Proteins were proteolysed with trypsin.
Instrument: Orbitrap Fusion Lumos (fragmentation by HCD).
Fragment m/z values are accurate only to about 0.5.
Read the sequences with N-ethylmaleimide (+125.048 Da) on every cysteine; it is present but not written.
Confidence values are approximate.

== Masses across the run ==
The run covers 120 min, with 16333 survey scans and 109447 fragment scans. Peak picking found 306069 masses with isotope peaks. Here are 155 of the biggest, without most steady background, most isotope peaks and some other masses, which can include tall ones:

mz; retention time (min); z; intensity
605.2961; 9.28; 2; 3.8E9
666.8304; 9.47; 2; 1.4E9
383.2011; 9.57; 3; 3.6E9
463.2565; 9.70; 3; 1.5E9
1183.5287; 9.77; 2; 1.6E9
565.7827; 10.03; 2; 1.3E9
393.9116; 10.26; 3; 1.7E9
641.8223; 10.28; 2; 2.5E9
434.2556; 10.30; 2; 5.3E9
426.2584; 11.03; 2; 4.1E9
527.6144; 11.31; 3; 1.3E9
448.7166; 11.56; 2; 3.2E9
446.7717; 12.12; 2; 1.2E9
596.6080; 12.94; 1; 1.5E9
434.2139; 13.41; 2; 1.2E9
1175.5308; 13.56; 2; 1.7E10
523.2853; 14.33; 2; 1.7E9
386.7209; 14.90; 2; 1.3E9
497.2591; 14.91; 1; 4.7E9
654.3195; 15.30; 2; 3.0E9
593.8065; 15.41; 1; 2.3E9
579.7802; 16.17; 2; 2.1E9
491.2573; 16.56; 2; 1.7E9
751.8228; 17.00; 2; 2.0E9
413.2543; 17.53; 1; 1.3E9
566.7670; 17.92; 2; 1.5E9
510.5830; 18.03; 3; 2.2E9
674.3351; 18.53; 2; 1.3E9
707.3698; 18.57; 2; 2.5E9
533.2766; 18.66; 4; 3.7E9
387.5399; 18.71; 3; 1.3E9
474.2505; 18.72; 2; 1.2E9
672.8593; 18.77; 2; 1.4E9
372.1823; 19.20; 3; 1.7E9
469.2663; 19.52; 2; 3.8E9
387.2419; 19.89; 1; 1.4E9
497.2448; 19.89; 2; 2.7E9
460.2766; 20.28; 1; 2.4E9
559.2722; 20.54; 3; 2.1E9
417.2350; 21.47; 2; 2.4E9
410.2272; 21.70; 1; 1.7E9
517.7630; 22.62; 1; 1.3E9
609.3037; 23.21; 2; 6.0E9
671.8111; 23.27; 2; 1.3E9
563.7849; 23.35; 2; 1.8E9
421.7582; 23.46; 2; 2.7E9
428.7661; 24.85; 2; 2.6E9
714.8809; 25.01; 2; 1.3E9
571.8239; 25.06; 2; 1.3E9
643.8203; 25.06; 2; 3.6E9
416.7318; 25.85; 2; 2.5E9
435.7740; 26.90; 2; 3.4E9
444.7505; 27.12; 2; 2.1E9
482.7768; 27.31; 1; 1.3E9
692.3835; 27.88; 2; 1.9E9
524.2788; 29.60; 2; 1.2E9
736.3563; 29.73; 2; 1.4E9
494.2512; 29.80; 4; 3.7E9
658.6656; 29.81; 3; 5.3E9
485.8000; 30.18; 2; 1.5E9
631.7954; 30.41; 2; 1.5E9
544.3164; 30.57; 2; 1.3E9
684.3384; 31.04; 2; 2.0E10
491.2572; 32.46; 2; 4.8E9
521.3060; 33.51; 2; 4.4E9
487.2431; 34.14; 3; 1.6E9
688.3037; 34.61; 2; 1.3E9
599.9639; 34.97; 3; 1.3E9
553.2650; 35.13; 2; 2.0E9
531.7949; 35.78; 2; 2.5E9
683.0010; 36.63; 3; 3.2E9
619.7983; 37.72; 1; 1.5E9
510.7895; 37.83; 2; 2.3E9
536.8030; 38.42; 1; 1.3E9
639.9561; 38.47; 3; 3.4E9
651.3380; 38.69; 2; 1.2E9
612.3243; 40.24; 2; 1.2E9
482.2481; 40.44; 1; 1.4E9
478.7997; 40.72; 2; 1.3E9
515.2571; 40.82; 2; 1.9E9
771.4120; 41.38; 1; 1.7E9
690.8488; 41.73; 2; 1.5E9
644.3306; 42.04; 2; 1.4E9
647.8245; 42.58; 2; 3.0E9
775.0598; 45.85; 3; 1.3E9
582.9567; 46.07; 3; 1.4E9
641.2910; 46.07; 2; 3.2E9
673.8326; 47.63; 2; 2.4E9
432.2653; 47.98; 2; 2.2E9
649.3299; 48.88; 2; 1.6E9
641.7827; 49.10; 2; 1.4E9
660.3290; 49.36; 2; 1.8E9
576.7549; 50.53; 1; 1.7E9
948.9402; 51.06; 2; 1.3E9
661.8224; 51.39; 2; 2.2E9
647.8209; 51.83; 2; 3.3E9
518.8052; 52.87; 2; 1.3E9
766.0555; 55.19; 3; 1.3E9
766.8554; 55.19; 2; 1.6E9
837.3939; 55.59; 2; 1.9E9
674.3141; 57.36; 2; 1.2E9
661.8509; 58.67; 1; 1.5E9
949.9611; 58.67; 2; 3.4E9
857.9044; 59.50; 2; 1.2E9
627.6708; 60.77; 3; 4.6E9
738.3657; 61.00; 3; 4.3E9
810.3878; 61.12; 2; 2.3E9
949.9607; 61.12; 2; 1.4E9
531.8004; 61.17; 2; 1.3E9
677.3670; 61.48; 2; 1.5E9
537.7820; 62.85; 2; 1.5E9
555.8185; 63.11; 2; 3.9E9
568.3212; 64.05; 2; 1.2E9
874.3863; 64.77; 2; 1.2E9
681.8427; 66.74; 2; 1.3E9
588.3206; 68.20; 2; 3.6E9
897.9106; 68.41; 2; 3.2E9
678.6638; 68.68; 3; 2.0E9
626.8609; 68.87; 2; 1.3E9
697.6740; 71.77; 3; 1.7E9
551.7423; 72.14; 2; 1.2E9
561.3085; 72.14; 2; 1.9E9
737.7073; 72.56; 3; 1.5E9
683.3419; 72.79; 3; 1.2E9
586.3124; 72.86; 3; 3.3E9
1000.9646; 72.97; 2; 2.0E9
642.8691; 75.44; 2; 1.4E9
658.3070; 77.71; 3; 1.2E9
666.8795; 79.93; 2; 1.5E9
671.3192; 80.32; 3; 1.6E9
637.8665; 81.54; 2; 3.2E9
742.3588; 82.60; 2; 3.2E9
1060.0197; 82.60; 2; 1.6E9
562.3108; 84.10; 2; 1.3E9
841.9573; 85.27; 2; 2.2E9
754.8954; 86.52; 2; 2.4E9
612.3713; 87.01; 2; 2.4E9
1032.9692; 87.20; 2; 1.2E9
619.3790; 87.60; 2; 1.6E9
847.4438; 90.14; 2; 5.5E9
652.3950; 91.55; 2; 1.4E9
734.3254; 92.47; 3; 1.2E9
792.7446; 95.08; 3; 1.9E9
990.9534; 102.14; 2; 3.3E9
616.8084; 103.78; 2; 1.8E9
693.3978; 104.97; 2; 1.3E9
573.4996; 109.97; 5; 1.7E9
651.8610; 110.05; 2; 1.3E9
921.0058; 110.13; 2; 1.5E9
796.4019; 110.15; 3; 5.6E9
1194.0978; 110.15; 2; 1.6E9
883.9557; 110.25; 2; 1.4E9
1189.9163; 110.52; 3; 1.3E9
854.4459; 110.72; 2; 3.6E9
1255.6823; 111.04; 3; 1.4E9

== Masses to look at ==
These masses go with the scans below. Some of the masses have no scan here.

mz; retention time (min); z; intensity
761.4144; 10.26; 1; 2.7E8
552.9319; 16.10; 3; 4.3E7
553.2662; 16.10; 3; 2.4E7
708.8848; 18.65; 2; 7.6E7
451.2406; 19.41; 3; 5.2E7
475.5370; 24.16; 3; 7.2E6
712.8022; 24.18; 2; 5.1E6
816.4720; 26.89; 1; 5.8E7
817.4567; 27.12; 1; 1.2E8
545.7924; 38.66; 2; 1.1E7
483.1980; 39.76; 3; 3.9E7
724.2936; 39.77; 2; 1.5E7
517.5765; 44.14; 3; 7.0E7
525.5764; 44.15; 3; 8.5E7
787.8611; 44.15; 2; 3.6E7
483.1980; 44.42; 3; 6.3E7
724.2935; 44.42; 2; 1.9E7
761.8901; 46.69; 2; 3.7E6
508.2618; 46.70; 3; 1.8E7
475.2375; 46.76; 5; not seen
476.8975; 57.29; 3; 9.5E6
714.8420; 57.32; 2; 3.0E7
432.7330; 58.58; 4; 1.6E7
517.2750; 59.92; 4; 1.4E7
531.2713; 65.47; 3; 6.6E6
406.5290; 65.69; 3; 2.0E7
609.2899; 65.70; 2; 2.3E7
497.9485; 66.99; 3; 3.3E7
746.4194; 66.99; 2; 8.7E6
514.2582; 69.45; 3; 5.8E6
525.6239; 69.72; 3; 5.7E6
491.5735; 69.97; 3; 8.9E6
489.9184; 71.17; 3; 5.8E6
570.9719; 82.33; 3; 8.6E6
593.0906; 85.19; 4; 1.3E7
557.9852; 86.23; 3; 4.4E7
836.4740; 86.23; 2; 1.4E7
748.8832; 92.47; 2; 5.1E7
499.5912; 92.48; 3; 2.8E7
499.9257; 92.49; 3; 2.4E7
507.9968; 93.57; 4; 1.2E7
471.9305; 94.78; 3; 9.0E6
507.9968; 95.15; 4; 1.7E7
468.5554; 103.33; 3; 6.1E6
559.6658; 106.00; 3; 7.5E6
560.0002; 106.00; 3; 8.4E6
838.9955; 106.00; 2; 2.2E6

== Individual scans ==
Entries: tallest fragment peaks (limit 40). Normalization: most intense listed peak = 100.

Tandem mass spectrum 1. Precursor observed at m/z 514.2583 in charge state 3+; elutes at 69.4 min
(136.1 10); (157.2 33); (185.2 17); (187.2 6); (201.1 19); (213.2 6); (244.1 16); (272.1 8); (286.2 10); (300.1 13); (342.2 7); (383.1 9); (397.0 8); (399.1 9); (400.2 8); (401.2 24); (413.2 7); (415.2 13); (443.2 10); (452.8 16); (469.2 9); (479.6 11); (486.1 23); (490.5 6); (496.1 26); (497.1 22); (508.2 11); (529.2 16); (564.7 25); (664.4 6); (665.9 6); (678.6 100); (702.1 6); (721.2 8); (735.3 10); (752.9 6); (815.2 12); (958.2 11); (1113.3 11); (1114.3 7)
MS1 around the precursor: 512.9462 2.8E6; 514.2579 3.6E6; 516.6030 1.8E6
Ranking:
#1 ALCAVYEHWVPK (99%)
Fragment matches:
678.6,y10^2
157.2,a2
564.7,y9^2
185.2,b2
244.1,y2
529.2,y4
452.8,y10^3
958.2,y7
508.2,p-H2O^3
479.6,y7^2
735.3,y11^2
136.1,imm. Y
413.2,b3
490.5,y11^3

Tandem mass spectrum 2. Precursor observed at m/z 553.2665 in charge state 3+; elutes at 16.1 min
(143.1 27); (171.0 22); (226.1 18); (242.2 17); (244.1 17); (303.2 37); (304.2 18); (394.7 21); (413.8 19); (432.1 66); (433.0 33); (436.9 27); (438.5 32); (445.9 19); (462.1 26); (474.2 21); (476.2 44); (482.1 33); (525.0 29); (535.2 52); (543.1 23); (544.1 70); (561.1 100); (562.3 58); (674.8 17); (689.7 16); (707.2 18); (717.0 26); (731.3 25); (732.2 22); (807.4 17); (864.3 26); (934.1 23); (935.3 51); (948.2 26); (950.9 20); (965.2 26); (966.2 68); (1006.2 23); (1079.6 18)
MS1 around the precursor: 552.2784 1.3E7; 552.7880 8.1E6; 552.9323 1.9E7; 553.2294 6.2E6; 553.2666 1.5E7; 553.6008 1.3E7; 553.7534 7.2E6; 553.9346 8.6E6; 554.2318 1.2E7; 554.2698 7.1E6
Ranking:
#1 ENEIHTTTGLEEAGR at M+1 (90%)
Fragment matches:
561.1,y5
544.1,y5-NH3
432.1,y4
303.2,y3
731.3,y7
543.1,y5-H2O
707.2,y13^2 or b6-NH3
226.1,b2-H2O
244.1,b2

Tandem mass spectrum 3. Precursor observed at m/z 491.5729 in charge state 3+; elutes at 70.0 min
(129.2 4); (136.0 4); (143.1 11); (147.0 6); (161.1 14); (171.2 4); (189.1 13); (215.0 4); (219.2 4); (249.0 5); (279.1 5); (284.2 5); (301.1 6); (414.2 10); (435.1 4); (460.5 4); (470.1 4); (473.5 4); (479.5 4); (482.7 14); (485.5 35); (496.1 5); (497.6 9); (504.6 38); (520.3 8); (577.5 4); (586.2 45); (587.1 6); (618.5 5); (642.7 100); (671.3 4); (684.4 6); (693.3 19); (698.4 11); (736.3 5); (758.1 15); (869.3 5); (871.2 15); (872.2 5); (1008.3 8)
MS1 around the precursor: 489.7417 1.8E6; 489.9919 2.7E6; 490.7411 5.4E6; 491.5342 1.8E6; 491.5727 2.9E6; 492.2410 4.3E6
Ranking:
#1 STIYHIDFSFDK (99%)
Fragment matches:
642.7,y10^2
586.2,y9^2
504.6,y8^2
485.5,p-H2O^3
693.3,y11^2
871.2,y7
758.1,y6
161.1,a2
189.1,b2
1008.3,y8
147.0,y1
872.2,y7+i
496.1,y4
136.0,imm. Y

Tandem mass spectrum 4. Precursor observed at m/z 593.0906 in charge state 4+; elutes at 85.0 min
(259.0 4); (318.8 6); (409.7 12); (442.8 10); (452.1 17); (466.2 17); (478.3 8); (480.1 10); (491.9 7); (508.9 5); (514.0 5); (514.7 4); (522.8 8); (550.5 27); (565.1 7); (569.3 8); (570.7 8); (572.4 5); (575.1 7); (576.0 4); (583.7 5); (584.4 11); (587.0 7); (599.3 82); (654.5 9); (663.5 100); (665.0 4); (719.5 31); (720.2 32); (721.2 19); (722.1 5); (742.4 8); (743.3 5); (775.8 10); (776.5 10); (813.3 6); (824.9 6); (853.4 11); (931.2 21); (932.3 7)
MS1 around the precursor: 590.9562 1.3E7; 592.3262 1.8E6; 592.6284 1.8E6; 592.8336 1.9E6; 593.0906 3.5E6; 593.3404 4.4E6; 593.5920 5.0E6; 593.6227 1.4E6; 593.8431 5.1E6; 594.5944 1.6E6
Ranking:
#1 LGHATAIGPILQGIARPVNDLSR (90%)
Fragment matches:
663.5,y12^2
599.3,y11^2
720.2,y13^2
931.2,b10
452.1,a5
466.2,b10^2
409.7,b9^2
853.4,y16^2
442.8,y12^3
776.5,y14^2 or b16-H2O^2
480.1,b5
654.5,y12-H2O^2
522.8,b11^2
570.7,y10^2
569.3,y16^3
932.3,b10+i

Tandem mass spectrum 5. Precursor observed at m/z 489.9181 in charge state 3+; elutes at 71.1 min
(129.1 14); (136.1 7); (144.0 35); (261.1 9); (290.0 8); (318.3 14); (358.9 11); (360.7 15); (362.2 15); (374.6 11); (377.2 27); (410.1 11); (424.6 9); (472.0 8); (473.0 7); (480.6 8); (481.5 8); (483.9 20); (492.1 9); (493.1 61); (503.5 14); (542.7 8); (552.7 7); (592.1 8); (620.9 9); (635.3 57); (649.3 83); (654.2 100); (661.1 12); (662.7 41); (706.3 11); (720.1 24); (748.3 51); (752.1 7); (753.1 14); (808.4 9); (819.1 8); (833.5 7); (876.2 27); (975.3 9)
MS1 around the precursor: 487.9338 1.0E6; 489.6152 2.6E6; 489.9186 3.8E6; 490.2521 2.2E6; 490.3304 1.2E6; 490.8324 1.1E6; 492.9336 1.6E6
Ranking: not identified

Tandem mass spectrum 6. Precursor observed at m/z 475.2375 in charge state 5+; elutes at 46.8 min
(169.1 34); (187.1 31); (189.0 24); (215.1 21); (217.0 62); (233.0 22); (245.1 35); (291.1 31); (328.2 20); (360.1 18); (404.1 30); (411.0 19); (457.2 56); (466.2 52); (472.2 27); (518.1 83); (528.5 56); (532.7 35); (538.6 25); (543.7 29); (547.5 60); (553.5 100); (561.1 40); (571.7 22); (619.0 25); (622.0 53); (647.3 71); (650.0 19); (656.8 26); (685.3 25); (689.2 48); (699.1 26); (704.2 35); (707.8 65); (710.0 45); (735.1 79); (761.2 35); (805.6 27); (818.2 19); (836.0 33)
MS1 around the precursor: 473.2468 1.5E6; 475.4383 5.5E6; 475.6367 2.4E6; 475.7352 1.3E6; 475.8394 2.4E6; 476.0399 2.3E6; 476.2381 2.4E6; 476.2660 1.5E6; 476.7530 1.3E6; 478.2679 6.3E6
Ranking:
#1 IMGMNLDHGGHLTHGSPVNLSGK (80%)
Fragment matches:
518.1,y5
647.3,y19^3
217.0,a2
689.2,b13^2
710.0,y21^3
245.1,b2
291.1,y3
404.1,y4 or y12^3
619.0,b18^3
571.7,y17^3

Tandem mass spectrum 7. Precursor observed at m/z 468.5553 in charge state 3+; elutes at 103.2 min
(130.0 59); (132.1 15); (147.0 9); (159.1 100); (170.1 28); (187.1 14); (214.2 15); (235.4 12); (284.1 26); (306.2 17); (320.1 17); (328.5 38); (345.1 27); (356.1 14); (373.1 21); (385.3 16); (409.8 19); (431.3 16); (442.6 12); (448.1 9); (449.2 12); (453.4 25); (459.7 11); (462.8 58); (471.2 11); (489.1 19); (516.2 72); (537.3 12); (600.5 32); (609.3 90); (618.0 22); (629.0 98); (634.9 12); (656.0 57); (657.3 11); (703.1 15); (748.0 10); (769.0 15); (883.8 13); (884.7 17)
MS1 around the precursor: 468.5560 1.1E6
Ranking:
#1 WWFDLWGEHK (99%)
Fragment matches:
159.1,imm. W
629.0,b9^2
609.3,y9^2
516.2,y8^2
130.0,y1-NH3
462.8,p-H2O^3
656.0,y5
328.5,y5^2
345.1,a2
284.1,y2
373.1,b2
385.3,y6^2
442.6,y7^2
147.0,y1

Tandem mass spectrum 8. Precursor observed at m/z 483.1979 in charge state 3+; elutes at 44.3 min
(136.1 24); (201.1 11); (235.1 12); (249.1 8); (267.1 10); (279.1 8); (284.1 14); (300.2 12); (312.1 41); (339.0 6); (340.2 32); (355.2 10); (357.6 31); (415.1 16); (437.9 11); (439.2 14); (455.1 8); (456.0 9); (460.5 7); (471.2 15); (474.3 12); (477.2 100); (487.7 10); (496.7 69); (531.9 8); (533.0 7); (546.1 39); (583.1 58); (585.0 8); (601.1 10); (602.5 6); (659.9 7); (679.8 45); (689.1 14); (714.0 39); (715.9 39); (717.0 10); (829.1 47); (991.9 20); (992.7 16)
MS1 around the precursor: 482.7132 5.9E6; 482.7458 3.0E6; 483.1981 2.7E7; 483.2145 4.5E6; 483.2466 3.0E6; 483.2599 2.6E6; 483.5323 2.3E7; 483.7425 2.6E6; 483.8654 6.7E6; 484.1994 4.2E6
Ranking:
#1 QCVYDMCAHK (99%)
Fragment matches:
477.2,p-H2O^3
496.7,y7^2
583.1,y4
829.1,y6
546.1,y8^2
714.0,y5
357.6,y5^2
136.1,imm. Y
415.1,y6^2
284.1,y2
437.9,b3-H2O
487.7,y7-H2O^2
355.2,y3
601.1,b4-H2O
267.1,y2-NH3
456.0,b3
659.9,y9^2
339.0,b2-H2O

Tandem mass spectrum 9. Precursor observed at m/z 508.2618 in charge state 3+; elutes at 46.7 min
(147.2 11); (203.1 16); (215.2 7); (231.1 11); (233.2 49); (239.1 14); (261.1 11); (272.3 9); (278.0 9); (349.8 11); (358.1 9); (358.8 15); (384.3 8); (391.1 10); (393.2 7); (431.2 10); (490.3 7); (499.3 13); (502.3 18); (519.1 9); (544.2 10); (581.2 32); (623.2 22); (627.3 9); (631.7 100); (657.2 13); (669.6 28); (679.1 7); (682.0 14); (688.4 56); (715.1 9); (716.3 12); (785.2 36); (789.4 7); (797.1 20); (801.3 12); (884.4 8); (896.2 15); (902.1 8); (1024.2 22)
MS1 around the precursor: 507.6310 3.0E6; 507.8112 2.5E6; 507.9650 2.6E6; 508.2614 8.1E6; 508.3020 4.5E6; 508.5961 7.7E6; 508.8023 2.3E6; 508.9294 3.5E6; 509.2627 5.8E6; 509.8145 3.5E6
Ranking:
#1 FLTHQVDYQLMK (99%)
Fragment matches:
631.7,y10^2
688.4,y11^2
233.2,a2
581.2,y9^2
1024.2,y8
797.1,y6
896.2,y7
499.3,b4
261.1,b2
147.2,y1
391.1,y3
278.0,y2
519.1,y4
627.3,b5
679.1,y11-H2O^2

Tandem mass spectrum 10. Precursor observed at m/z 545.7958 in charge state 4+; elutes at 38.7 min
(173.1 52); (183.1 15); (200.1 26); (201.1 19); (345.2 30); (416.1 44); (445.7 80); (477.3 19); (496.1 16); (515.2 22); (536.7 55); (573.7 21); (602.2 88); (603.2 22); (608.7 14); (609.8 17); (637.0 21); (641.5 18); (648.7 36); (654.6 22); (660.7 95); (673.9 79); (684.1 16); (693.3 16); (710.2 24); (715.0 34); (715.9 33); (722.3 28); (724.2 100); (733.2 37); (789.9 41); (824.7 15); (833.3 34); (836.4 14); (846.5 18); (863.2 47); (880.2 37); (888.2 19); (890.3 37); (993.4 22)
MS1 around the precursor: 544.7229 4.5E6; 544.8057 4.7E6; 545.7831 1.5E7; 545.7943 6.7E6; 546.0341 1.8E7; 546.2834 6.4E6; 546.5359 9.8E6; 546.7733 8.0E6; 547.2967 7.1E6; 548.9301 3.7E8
Ranking: no confident match

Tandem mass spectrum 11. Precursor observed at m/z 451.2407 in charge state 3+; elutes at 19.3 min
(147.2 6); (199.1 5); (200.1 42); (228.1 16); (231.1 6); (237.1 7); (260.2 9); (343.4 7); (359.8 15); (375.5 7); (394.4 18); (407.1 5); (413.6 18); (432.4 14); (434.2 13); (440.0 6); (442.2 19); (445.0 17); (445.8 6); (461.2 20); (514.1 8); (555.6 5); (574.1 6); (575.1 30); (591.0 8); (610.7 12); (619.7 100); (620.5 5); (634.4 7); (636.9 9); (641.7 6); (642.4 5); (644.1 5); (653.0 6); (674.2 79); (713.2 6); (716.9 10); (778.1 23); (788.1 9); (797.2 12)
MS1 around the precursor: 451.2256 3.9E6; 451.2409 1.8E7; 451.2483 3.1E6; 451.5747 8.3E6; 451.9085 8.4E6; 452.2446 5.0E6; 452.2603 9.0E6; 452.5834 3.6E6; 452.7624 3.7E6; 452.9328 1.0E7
Ranking:
#1 IGGPHGDSGLTGRK (99%)
Fragment matches:
619.7,y13^2
200.1,a3
778.1,b9
461.2,y4
413.6,y13^3
228.1,b3
359.8,y7^2
434.2,a5
610.7,y13-H2O^2
260.2,b6^2
514.1,y10^2
591.0,y12^2
375.5,y11^3
445.8,y9^2
231.1,y4^2
574.1,y5

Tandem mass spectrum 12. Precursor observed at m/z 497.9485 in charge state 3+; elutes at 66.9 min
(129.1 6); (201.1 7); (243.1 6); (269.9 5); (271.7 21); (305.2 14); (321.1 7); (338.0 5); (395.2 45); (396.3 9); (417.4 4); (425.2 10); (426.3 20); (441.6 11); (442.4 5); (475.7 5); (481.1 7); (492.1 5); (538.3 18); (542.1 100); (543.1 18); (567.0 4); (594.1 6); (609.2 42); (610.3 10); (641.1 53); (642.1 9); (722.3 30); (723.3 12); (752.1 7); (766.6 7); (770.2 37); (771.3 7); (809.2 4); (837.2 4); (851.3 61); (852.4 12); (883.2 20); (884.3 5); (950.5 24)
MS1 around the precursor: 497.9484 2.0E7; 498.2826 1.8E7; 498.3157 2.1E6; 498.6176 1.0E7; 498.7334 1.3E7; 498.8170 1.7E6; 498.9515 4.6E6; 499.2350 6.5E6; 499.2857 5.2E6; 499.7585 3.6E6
Ranking:
#1 KPAQIALEVFGYR (99%)
Fragment matches:
542.1,y4
851.3,b8
641.1,y5
395.2,y3
609.2,b6
770.2,y6
722.3,b7
950.5,b9
271.7,y4^2
883.2,y7
426.3,b8^2
538.3,b5
543.1,y4+i
305.2,b6^2
852.4,b8+i
723.3,b7+i
610.3,b6+i
425.2,b4
642.1,y5+i
396.3,y3+i
752.1,y6-H2O
771.3,y6+i
338.0,y2
492.1,p-H2O^3
884.3,y7+i
475.7,b9^2

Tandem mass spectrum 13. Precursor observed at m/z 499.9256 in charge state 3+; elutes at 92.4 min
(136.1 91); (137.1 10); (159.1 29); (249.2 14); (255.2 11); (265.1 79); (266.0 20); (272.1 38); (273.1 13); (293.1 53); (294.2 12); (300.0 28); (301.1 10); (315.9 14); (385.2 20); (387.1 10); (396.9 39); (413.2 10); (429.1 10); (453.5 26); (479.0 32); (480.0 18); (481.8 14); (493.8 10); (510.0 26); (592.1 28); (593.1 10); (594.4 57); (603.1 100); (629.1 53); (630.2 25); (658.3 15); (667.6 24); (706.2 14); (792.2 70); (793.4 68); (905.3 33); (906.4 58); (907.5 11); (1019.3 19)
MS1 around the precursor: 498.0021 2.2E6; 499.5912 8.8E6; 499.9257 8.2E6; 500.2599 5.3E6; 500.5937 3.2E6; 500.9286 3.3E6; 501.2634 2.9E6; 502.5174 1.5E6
Ranking:
#1 YEWLLYMIHTK at M+1 (99%)
Fragment matches:
603.1,y9^2
136.1,imm. Y
265.1,a2 or y6^3
792.2,y6
293.1,b2
629.1,y5
396.9,y6^2
905.3,y7
479.0,b3
159.1,imm. W
592.1,b4
510.0,y8^2
453.5,y7^2
630.2,y5+i
667.6,y10^2
385.2,y3
658.3,y10-H2O^2
493.8,p-H2O^3
593.1,b4+i

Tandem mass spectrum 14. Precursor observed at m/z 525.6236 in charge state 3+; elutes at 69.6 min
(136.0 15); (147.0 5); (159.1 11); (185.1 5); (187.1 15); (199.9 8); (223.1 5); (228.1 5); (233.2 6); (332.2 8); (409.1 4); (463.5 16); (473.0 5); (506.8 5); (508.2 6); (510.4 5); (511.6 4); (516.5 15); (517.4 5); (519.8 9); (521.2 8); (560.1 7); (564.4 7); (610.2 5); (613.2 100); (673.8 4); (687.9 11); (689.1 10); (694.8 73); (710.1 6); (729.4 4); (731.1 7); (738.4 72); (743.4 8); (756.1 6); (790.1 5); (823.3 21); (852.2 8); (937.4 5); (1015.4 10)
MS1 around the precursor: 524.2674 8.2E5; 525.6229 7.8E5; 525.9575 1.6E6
Ranking:
#1 VSYPIYHIENIVK (99%)
Fragment matches:
613.2,y10^2
694.8,y11^2
738.4,y12^2
463.5,y11^3
136.0,imm. Y
187.1,b2
159.1,a2
1015.4,y8
519.8,p-H2O^3
852.2,y7
560.1,b5
508.2,y8^2
147.0,y1
473.0,y4
729.4,y12-H2O^2

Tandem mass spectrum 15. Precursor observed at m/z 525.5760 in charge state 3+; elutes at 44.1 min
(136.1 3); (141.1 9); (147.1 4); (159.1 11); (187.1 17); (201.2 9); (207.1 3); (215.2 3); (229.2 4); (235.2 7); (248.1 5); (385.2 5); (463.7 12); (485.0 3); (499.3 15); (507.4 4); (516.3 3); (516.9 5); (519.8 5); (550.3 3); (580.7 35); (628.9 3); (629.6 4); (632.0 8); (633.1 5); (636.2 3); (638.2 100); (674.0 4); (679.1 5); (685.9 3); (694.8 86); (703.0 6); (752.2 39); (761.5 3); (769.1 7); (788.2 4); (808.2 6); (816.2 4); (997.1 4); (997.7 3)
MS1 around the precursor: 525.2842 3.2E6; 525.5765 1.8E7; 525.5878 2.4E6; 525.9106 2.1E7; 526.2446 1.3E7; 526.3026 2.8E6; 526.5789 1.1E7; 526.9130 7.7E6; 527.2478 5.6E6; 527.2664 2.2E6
Ranking:
#1 ADIDYCHAEALTK (99%)
Fragment matches:
638.2,y10^2
694.8,y11^2
752.2,y12^2
580.7,y9^2
187.1,b2
499.3,y8^2
159.1,a2
632.0,y6
769.1,y7
385.2,y7^2
248.1,y2
788.2,b6-H2O
147.1,y1
136.1,imm. Y

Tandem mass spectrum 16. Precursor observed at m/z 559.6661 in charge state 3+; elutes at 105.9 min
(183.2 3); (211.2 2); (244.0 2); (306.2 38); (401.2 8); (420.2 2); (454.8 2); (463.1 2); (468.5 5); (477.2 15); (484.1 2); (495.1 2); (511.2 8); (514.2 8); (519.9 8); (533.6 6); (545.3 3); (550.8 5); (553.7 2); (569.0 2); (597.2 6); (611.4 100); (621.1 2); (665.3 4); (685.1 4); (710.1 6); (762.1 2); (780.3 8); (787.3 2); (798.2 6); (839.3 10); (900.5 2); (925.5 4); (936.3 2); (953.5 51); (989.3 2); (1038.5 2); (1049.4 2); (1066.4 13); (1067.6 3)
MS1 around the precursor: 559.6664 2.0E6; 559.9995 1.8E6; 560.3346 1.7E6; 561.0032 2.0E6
Ranking:
#1 AFQHILENIPIIIR (99%)
Fragment matches:
611.4,y5
953.5,b8
306.2,y5^2
477.2,b8^2
1066.4,b9
839.3,b7
401.2,y3
514.2,y4
533.6,b9^2
710.1,b6

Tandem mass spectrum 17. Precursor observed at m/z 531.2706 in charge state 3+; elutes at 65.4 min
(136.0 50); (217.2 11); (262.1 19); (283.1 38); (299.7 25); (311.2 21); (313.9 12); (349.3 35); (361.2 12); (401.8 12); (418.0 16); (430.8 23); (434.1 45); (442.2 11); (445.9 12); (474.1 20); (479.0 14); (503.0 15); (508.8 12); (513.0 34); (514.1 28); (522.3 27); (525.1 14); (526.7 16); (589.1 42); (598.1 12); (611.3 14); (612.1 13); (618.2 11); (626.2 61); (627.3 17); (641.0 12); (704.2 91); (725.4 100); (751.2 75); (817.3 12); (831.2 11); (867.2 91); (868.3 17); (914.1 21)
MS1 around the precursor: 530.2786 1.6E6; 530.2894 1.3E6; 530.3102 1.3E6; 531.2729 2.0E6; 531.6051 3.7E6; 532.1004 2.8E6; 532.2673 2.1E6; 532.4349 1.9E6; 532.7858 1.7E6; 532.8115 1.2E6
Ranking:
#1 IEHVFVYDDLVDK (99%)
Fragment matches:
725.4,b6
867.2,y7
704.2,y6
626.2,b5
136.0,imm. Y
434.1,y7^2
589.1,y5
474.1,y4
262.1,y2
627.3,b5+i
868.3,y7+i
525.1,p-H2O^3
479.0,b4
313.9,b5^2
361.2,y3

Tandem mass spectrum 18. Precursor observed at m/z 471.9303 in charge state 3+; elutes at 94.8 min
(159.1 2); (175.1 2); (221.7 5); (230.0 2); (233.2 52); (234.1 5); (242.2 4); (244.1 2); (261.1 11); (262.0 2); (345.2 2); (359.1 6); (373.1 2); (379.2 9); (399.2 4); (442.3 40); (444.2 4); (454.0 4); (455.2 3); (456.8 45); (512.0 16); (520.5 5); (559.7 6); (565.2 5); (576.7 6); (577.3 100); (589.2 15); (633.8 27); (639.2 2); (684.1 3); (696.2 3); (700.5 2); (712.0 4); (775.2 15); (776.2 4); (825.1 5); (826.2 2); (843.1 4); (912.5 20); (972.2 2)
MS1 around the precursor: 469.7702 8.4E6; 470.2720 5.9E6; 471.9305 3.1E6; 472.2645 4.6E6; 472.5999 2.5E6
Ranking:
#1 FILQHWFPGLR (99%)
Fragment matches:
577.3,y9^2
233.2,a2
456.8,y7^2
442.3,y4
633.8,y10^2
912.5,y7
512.0,y8-H2O^2 or y8-NH3^2
775.2,y6
589.2,y5
261.1,b2
221.7,y4^2
776.2,y6+i
639.2,b5
345.2,y3
159.1,imm. W
175.1,y1
972.2,b7

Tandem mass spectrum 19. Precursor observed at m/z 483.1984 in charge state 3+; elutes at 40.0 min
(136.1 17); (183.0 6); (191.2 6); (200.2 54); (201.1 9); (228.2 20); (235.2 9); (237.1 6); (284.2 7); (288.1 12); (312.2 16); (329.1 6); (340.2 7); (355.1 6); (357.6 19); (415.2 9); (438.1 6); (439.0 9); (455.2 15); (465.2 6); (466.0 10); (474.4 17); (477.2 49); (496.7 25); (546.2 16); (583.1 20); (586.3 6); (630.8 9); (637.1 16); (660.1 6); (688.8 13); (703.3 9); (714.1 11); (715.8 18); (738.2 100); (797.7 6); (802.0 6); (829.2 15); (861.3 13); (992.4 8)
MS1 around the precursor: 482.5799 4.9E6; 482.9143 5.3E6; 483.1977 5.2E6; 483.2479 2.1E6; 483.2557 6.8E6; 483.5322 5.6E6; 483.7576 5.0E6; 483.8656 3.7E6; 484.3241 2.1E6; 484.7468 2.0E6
Same precursor as scan 8, but 4 min earlier. Shared peaks include scan 8's y4, y5, y5^2, y6, y6^2, y7^2, y8^2 and y9^2.
Ranking:
#1 QCVYDMCAHK (99%)
Fragment matches:
477.2,p-H2O^3
496.7,y7^2
583.1,y4
357.6,y5^2
136.1,imm. Y
546.2,y8^2
829.2,y6
714.1,y5
415.2,y6^2
439.0,b3-NH3
992.4,y7
284.2,y2
329.1,a2
438.1,b3-H2O
355.1,y3
660.1,y9^2

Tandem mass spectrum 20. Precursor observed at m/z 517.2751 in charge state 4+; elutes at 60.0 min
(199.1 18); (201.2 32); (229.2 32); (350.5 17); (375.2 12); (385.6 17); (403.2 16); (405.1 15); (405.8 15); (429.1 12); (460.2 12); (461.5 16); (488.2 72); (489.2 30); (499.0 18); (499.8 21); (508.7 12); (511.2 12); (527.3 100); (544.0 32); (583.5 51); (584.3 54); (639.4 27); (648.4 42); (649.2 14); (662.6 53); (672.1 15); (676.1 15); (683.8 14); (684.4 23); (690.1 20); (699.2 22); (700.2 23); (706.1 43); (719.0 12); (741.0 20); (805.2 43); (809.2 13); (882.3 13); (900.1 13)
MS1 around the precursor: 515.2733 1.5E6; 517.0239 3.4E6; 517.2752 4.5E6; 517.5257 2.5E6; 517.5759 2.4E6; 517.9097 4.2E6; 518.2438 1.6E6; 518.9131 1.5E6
Ranking:
#1 RFALPNAEIMIHQPSGGAR at M+1 (99%)
Fragment matches:
527.3,y10^2
488.2,b4
584.3,y11^2
648.4,y12^2
544.0,y6
489.2,b4+i
699.2,b6
741.0,y14^2
385.6,b7^2
461.5,y9^2
405.1,y8^2
672.1,y7
683.8,y13^2
882.3,b8-NH3 or b16^2
809.2,y8
375.2,b3
429.1,y5-H2O

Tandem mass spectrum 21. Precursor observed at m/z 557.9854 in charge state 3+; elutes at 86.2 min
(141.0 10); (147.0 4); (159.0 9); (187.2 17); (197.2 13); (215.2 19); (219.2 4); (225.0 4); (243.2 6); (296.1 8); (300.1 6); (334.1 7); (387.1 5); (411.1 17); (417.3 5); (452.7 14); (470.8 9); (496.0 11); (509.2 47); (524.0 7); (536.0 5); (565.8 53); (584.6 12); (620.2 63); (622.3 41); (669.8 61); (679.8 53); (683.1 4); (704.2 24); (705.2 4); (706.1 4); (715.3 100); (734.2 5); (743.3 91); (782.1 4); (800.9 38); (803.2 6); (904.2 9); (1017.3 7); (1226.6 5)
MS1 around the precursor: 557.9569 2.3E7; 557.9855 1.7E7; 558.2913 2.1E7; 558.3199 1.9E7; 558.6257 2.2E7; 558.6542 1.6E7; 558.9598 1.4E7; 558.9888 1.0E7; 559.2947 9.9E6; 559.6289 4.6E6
Ranking:
#1 EIADLLLAVNRPYGK (99%)
Fragment matches:
715.3,y13^2
620.2,y5
565.8,y10^2
679.8,y12^2
509.2,y9^2
622.3,y11^2
215.2,b4^2
411.1,b4-H2O or b8-H2O^2
452.7,y8^2
904.2,y8
296.1,b3-H2O
524.0,b5-H2O
1017.3,y9
243.2,b2
417.3,y7^2
734.2,y6
1226.6,y11-NH3
147.0,y1
225.0,b2-H2O

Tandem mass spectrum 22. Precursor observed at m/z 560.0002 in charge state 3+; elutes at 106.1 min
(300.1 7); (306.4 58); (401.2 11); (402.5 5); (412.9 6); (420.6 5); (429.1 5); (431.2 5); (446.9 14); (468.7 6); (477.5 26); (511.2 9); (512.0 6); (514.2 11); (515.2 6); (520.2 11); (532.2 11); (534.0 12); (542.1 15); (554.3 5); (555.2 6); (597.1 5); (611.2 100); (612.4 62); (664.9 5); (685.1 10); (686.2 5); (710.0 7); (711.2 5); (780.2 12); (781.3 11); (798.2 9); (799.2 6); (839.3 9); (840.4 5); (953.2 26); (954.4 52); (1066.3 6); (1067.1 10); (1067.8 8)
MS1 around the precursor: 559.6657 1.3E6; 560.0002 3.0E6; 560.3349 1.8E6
Ranking:
#1 AFQHILENIPIIIR at M+1 (99%)
Fragment matches:
611.2,y5
306.4,y5^2
477.5,b8^2
953.2,b8
534.0,b9^2
532.2,y9-NH3^2 or y9-H2O^2
401.2,y3
514.2,y4
839.3,b7
1066.3,b9
597.1,b5
840.4,b7+i

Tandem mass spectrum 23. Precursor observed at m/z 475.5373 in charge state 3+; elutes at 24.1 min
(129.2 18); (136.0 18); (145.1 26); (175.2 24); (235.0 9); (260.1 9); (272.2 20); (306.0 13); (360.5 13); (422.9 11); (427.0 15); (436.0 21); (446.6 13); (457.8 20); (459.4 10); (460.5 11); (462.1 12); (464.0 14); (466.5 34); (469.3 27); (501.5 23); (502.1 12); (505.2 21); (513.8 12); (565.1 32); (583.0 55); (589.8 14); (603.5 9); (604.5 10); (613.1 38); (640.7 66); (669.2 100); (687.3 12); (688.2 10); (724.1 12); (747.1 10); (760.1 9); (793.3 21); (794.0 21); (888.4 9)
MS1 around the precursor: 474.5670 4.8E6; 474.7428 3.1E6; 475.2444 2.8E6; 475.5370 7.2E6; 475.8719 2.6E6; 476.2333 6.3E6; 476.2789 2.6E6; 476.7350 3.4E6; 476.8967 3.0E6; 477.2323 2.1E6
Ranking:
#1 SGDYNQFWHDR (99%)
Fragment matches:
669.2,y10^2
640.7,y9^2
583.0,y8^2
613.1,y4
145.1,b2
175.2,y1
136.0,imm. Y
427.0,y3
446.6,y10^3
502.1,y7^2
422.9,b4
888.4,y6
760.1,y5
260.1,b3 or b5-H2O^2

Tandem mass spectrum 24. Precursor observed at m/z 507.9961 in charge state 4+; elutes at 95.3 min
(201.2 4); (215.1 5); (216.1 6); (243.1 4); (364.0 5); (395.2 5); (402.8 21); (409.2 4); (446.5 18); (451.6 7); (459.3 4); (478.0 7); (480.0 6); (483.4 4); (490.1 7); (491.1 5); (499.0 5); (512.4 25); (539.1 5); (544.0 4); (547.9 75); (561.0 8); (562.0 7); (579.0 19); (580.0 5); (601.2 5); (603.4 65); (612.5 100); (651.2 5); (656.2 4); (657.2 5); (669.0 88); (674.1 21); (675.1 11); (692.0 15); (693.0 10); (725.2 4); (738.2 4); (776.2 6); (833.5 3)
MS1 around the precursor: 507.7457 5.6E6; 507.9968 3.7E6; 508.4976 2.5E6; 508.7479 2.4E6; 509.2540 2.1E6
Ranking:
#1 TNFDTLLEAGCHFGHLK at M+1 (99%)
Fragment matches:
612.5,y10^2
669.0,y11^2
547.9,y9^2
512.4,y8^2
674.1,b6-H2O
579.0,b5
446.5,y11^3
692.0,b6
675.1,b6-H2O+i
561.0,b5-H2O
478.0,b4
216.1,b2
601.2,y5
580.0,b5+i
725.2,y12^2
243.1,y2-NH3
738.2,y6
833.5,y14^2

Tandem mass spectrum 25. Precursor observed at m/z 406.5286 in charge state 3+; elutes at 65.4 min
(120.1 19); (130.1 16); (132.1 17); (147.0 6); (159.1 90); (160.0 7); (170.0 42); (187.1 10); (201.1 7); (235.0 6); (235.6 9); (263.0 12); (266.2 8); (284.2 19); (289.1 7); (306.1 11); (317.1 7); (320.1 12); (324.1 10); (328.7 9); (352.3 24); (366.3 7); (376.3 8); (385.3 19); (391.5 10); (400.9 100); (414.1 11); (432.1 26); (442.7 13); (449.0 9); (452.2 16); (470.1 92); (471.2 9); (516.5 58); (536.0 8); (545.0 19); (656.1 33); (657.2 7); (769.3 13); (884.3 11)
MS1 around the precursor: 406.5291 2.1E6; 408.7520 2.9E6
Compared with scan 7, the neutral mass is about 186.08 Da lighter. Shared peaks include that scan's y1, y2, y5, y5^2, y6^2, y7^2 and y8^2. Moved by the same mass, divided by the ion's charge: scan 7's b9^2 to 536.0 (b8^2 here).
Ranking:
#1 WFDLWGEHK (99%)
Fragment matches:
470.1,y4
159.1,imm. W
516.5,y8^2
656.1,y5
284.2,y2
385.3,y6^2
120.1,imm. F
769.3,y6
442.7,y7^2
884.3,y7
306.1,a2
471.2,y4+i
328.7,y5^2
235.6,y4^2
449.0,b3
536.0,b8^2
376.3,y6-H2O^2
657.2,y5+i
147.0,y1

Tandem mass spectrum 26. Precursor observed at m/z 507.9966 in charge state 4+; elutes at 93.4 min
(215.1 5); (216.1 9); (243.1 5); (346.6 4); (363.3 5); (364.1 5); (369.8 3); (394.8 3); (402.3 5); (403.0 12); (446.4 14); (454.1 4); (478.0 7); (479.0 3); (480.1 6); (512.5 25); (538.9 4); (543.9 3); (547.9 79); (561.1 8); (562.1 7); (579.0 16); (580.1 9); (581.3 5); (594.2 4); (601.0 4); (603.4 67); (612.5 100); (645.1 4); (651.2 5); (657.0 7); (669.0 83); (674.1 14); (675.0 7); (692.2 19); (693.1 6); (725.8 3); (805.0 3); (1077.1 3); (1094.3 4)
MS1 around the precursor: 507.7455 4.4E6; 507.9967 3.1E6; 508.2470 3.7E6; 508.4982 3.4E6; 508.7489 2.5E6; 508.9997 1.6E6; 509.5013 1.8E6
Ranking:
#1 TNFDTLLEAGCHFGHLK at M+1 (99%)
Fragment matches:
612.5,y10^2
669.0,y11^2
547.9,y9^2
603.4,y10-H2O^2
512.5,y8^2
692.2,b6
579.0,b5
674.1,b6-H2O
446.4,y11^3
403.0,b7^2 or y10-NH3^3
216.1,b2
561.1,b5-H2O
675.0,b6-H2O+i
478.0,b4
693.1,b6+i
454.1,y4
601.0,y5
1094.3,y9
369.8,y6^2

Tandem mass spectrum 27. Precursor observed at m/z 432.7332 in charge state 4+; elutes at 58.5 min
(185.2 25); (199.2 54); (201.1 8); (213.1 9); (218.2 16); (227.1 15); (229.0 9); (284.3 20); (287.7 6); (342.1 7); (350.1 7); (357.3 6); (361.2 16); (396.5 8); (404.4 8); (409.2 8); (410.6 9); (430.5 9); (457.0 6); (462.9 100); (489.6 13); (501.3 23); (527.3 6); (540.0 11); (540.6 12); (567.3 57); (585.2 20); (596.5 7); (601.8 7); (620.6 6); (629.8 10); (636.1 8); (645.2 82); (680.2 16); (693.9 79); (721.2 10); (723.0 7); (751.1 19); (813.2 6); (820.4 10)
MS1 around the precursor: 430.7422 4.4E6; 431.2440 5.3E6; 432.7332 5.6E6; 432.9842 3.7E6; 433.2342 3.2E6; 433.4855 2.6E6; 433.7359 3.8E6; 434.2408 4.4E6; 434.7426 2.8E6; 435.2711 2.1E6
Ranking:
#1 LLDPPLHEFVPHDAK (99%)
Fragment matches:
462.9,y12^3 or y8-H2O^2
645.2,y11^2
693.9,y12^2
567.3,y5
199.2,a2
501.3,y13^3
284.3,y5^2
218.2,y2
227.1,b2
540.6,y9^2
629.8,b11^2
201.1,y2-NH3
342.1,b3

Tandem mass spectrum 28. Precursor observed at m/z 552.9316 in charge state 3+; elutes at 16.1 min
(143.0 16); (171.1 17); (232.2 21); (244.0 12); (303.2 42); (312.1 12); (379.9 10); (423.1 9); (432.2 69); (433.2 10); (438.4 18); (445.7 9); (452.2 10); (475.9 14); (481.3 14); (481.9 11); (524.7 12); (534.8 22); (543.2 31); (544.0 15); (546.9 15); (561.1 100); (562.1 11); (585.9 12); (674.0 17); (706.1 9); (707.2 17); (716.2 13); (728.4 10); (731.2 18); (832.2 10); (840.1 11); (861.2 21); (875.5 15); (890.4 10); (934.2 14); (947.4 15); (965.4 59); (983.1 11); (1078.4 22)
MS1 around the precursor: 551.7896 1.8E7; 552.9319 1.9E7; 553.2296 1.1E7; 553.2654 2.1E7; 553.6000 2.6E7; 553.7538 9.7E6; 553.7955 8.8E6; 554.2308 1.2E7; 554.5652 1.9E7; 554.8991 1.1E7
Ranking:
#1 ENEIHTTTGLEEAGR (99%)
Fragment matches:
561.1,y5
432.2,y4
965.4,b9-H2O
303.2,y3
543.2,y5-H2O
1078.4,b10-H2O
232.2,y2
731.2,y7
707.2,y13^2 or b6-NH3
546.9,p-H2O^3
312.1,b5^2
244.0,b2
562.1,y5+i
433.2,y4+i
832.2,y8

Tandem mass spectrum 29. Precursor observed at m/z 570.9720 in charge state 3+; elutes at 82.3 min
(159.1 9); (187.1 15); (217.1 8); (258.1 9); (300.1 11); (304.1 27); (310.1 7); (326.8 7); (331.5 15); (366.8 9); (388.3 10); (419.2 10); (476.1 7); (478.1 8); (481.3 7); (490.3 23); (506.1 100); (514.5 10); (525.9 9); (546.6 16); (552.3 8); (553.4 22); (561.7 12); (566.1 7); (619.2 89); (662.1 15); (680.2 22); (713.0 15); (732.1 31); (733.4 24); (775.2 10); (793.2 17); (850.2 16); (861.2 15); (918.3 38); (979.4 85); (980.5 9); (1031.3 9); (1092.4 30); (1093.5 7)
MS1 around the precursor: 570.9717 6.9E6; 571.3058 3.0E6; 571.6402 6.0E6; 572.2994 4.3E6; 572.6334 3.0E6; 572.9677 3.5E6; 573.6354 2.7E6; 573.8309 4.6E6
Ranking:
#1 LHLNTTLGELLSDER (99%)
Fragment matches:
506.1,y4
619.2,y5
979.4,b9
918.3,y8
732.1,y6
1092.4,b10
304.1,y2
490.3,b9^2
680.2,b6
793.2,b7
546.6,b10^2
850.2,b8
861.2,y7
388.3,b7-H2O^2
419.2,y3
1031.3,y9
366.8,y6^2
980.5,b9+i
478.1,b4
1093.5,b10+i
481.3,b9-H2O^2
310.1,y5^2

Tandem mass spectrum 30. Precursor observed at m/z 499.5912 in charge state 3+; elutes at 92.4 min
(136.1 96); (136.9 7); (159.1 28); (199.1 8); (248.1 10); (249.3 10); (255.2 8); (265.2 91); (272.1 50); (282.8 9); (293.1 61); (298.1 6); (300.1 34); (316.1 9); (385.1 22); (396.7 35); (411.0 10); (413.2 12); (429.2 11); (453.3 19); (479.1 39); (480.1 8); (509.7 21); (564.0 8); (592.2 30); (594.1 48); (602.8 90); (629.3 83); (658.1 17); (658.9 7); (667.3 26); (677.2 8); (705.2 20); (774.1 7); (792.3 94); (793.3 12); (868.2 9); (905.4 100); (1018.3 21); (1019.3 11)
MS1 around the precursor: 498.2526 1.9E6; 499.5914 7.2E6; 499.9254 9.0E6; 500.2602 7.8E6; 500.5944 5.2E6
Ranking:
#1 YEWLLYMIHTK (99%)
Fragment matches:
905.4,y7
136.1,imm. Y
792.3,y6
265.2,a2 or y6^3
602.8,y9^2
629.3,y5
293.1,b2
479.1,b3
396.7,y6^2
592.2,b4
159.1,imm. W
667.3,y10^2
385.1,y3
509.7,y8^2
1018.3,y8
705.2,b5
453.3,y7^2
793.3,y6+i
1019.3,y8+i
248.1,y2
868.2,b6

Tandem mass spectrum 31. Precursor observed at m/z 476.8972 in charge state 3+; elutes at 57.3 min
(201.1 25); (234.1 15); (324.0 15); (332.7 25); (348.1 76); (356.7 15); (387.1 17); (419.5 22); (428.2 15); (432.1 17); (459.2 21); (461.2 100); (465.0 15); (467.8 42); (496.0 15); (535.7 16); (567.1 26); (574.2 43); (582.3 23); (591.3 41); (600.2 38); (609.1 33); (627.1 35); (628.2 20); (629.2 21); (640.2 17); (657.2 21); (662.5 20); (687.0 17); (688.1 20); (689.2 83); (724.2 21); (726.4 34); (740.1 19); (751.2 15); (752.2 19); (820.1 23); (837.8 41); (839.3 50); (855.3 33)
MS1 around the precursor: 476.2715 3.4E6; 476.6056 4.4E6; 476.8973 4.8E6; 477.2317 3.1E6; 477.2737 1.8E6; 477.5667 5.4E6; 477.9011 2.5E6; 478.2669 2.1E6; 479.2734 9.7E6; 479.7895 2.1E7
Ranking:
#1 DNEHLMDLLNSK (99%)
Fragment matches:
461.2,y4
689.2,y6
348.1,y3
574.2,y5
600.2,y10^2
609.1,b5
855.3,b7
657.2,y11^2
740.1,b6
535.7,y9^2
496.0,b4
234.1,y2
428.2,b7^2

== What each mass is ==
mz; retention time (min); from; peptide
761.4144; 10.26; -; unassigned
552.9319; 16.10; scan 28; ENEIHTTTGLEEAGR
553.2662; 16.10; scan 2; ENEIHTTTGLEEAGR at M+1
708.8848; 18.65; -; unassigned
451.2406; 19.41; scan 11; IGGPHGDSGLTGRK
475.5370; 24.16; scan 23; SGDYNQFWHDR
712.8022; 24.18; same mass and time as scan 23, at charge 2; SGDYNQFWHDR
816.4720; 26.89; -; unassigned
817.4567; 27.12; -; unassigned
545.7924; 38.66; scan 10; unassigned
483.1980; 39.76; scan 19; QCVYDMCAHK
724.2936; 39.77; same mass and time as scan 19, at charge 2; QCVYDMCAHK
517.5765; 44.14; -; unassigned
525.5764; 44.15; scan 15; ADIDYCHAEALTK
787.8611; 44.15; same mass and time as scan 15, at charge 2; ADIDYCHAEALTK
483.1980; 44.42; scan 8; QCVYDMCAHK
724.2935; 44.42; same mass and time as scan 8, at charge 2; QCVYDMCAHK
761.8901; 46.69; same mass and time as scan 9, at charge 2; FLTHQVDYQLMK
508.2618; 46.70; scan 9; FLTHQVDYQLMK
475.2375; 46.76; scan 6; IMGMNLDHGGHLTHGSPVNLSGK (uncertain)
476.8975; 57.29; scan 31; DNEHLMDLLNSK
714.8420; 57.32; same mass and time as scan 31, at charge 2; DNEHLMDLLNSK
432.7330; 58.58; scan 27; LLDPPLHEFVPHDAK
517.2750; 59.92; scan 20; RFALPNAEIMIHQPSGGAR at M+1
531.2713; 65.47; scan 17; IEHVFVYDDLVDK
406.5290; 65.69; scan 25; WFDLWGEHK
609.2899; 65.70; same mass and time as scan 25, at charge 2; WFDLWGEHK
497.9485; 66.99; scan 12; KPAQIALEVFGYR
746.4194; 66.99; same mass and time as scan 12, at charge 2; KPAQIALEVFGYR
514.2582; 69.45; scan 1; ALCAVYEHWVPK
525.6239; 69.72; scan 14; VSYPIYHIENIVK
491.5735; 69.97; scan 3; STIYHIDFSFDK
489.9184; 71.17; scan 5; unassigned
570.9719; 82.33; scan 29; LHLNTTLGELLSDER
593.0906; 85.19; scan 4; LGHATAIGPILQGIARPVNDLSR
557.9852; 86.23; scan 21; EIADLLLAVNRPYGK
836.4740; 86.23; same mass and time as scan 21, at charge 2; EIADLLLAVNRPYGK
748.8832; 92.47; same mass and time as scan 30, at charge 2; YEWLLYMIHTK
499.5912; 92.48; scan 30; YEWLLYMIHTK
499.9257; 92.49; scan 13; YEWLLYMIHTK at M+1
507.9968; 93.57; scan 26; TNFDTLLEAGCHFGHLK at M+1
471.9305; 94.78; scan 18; FILQHWFPGLR
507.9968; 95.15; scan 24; TNFDTLLEAGCHFGHLK at M+1
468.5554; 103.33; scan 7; WWFDLWGEHK
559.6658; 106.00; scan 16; AFQHILENIPIIIR
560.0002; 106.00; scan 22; AFQHILENIPIIIR at M+1
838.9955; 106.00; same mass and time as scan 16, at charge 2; AFQHILENIPIIIR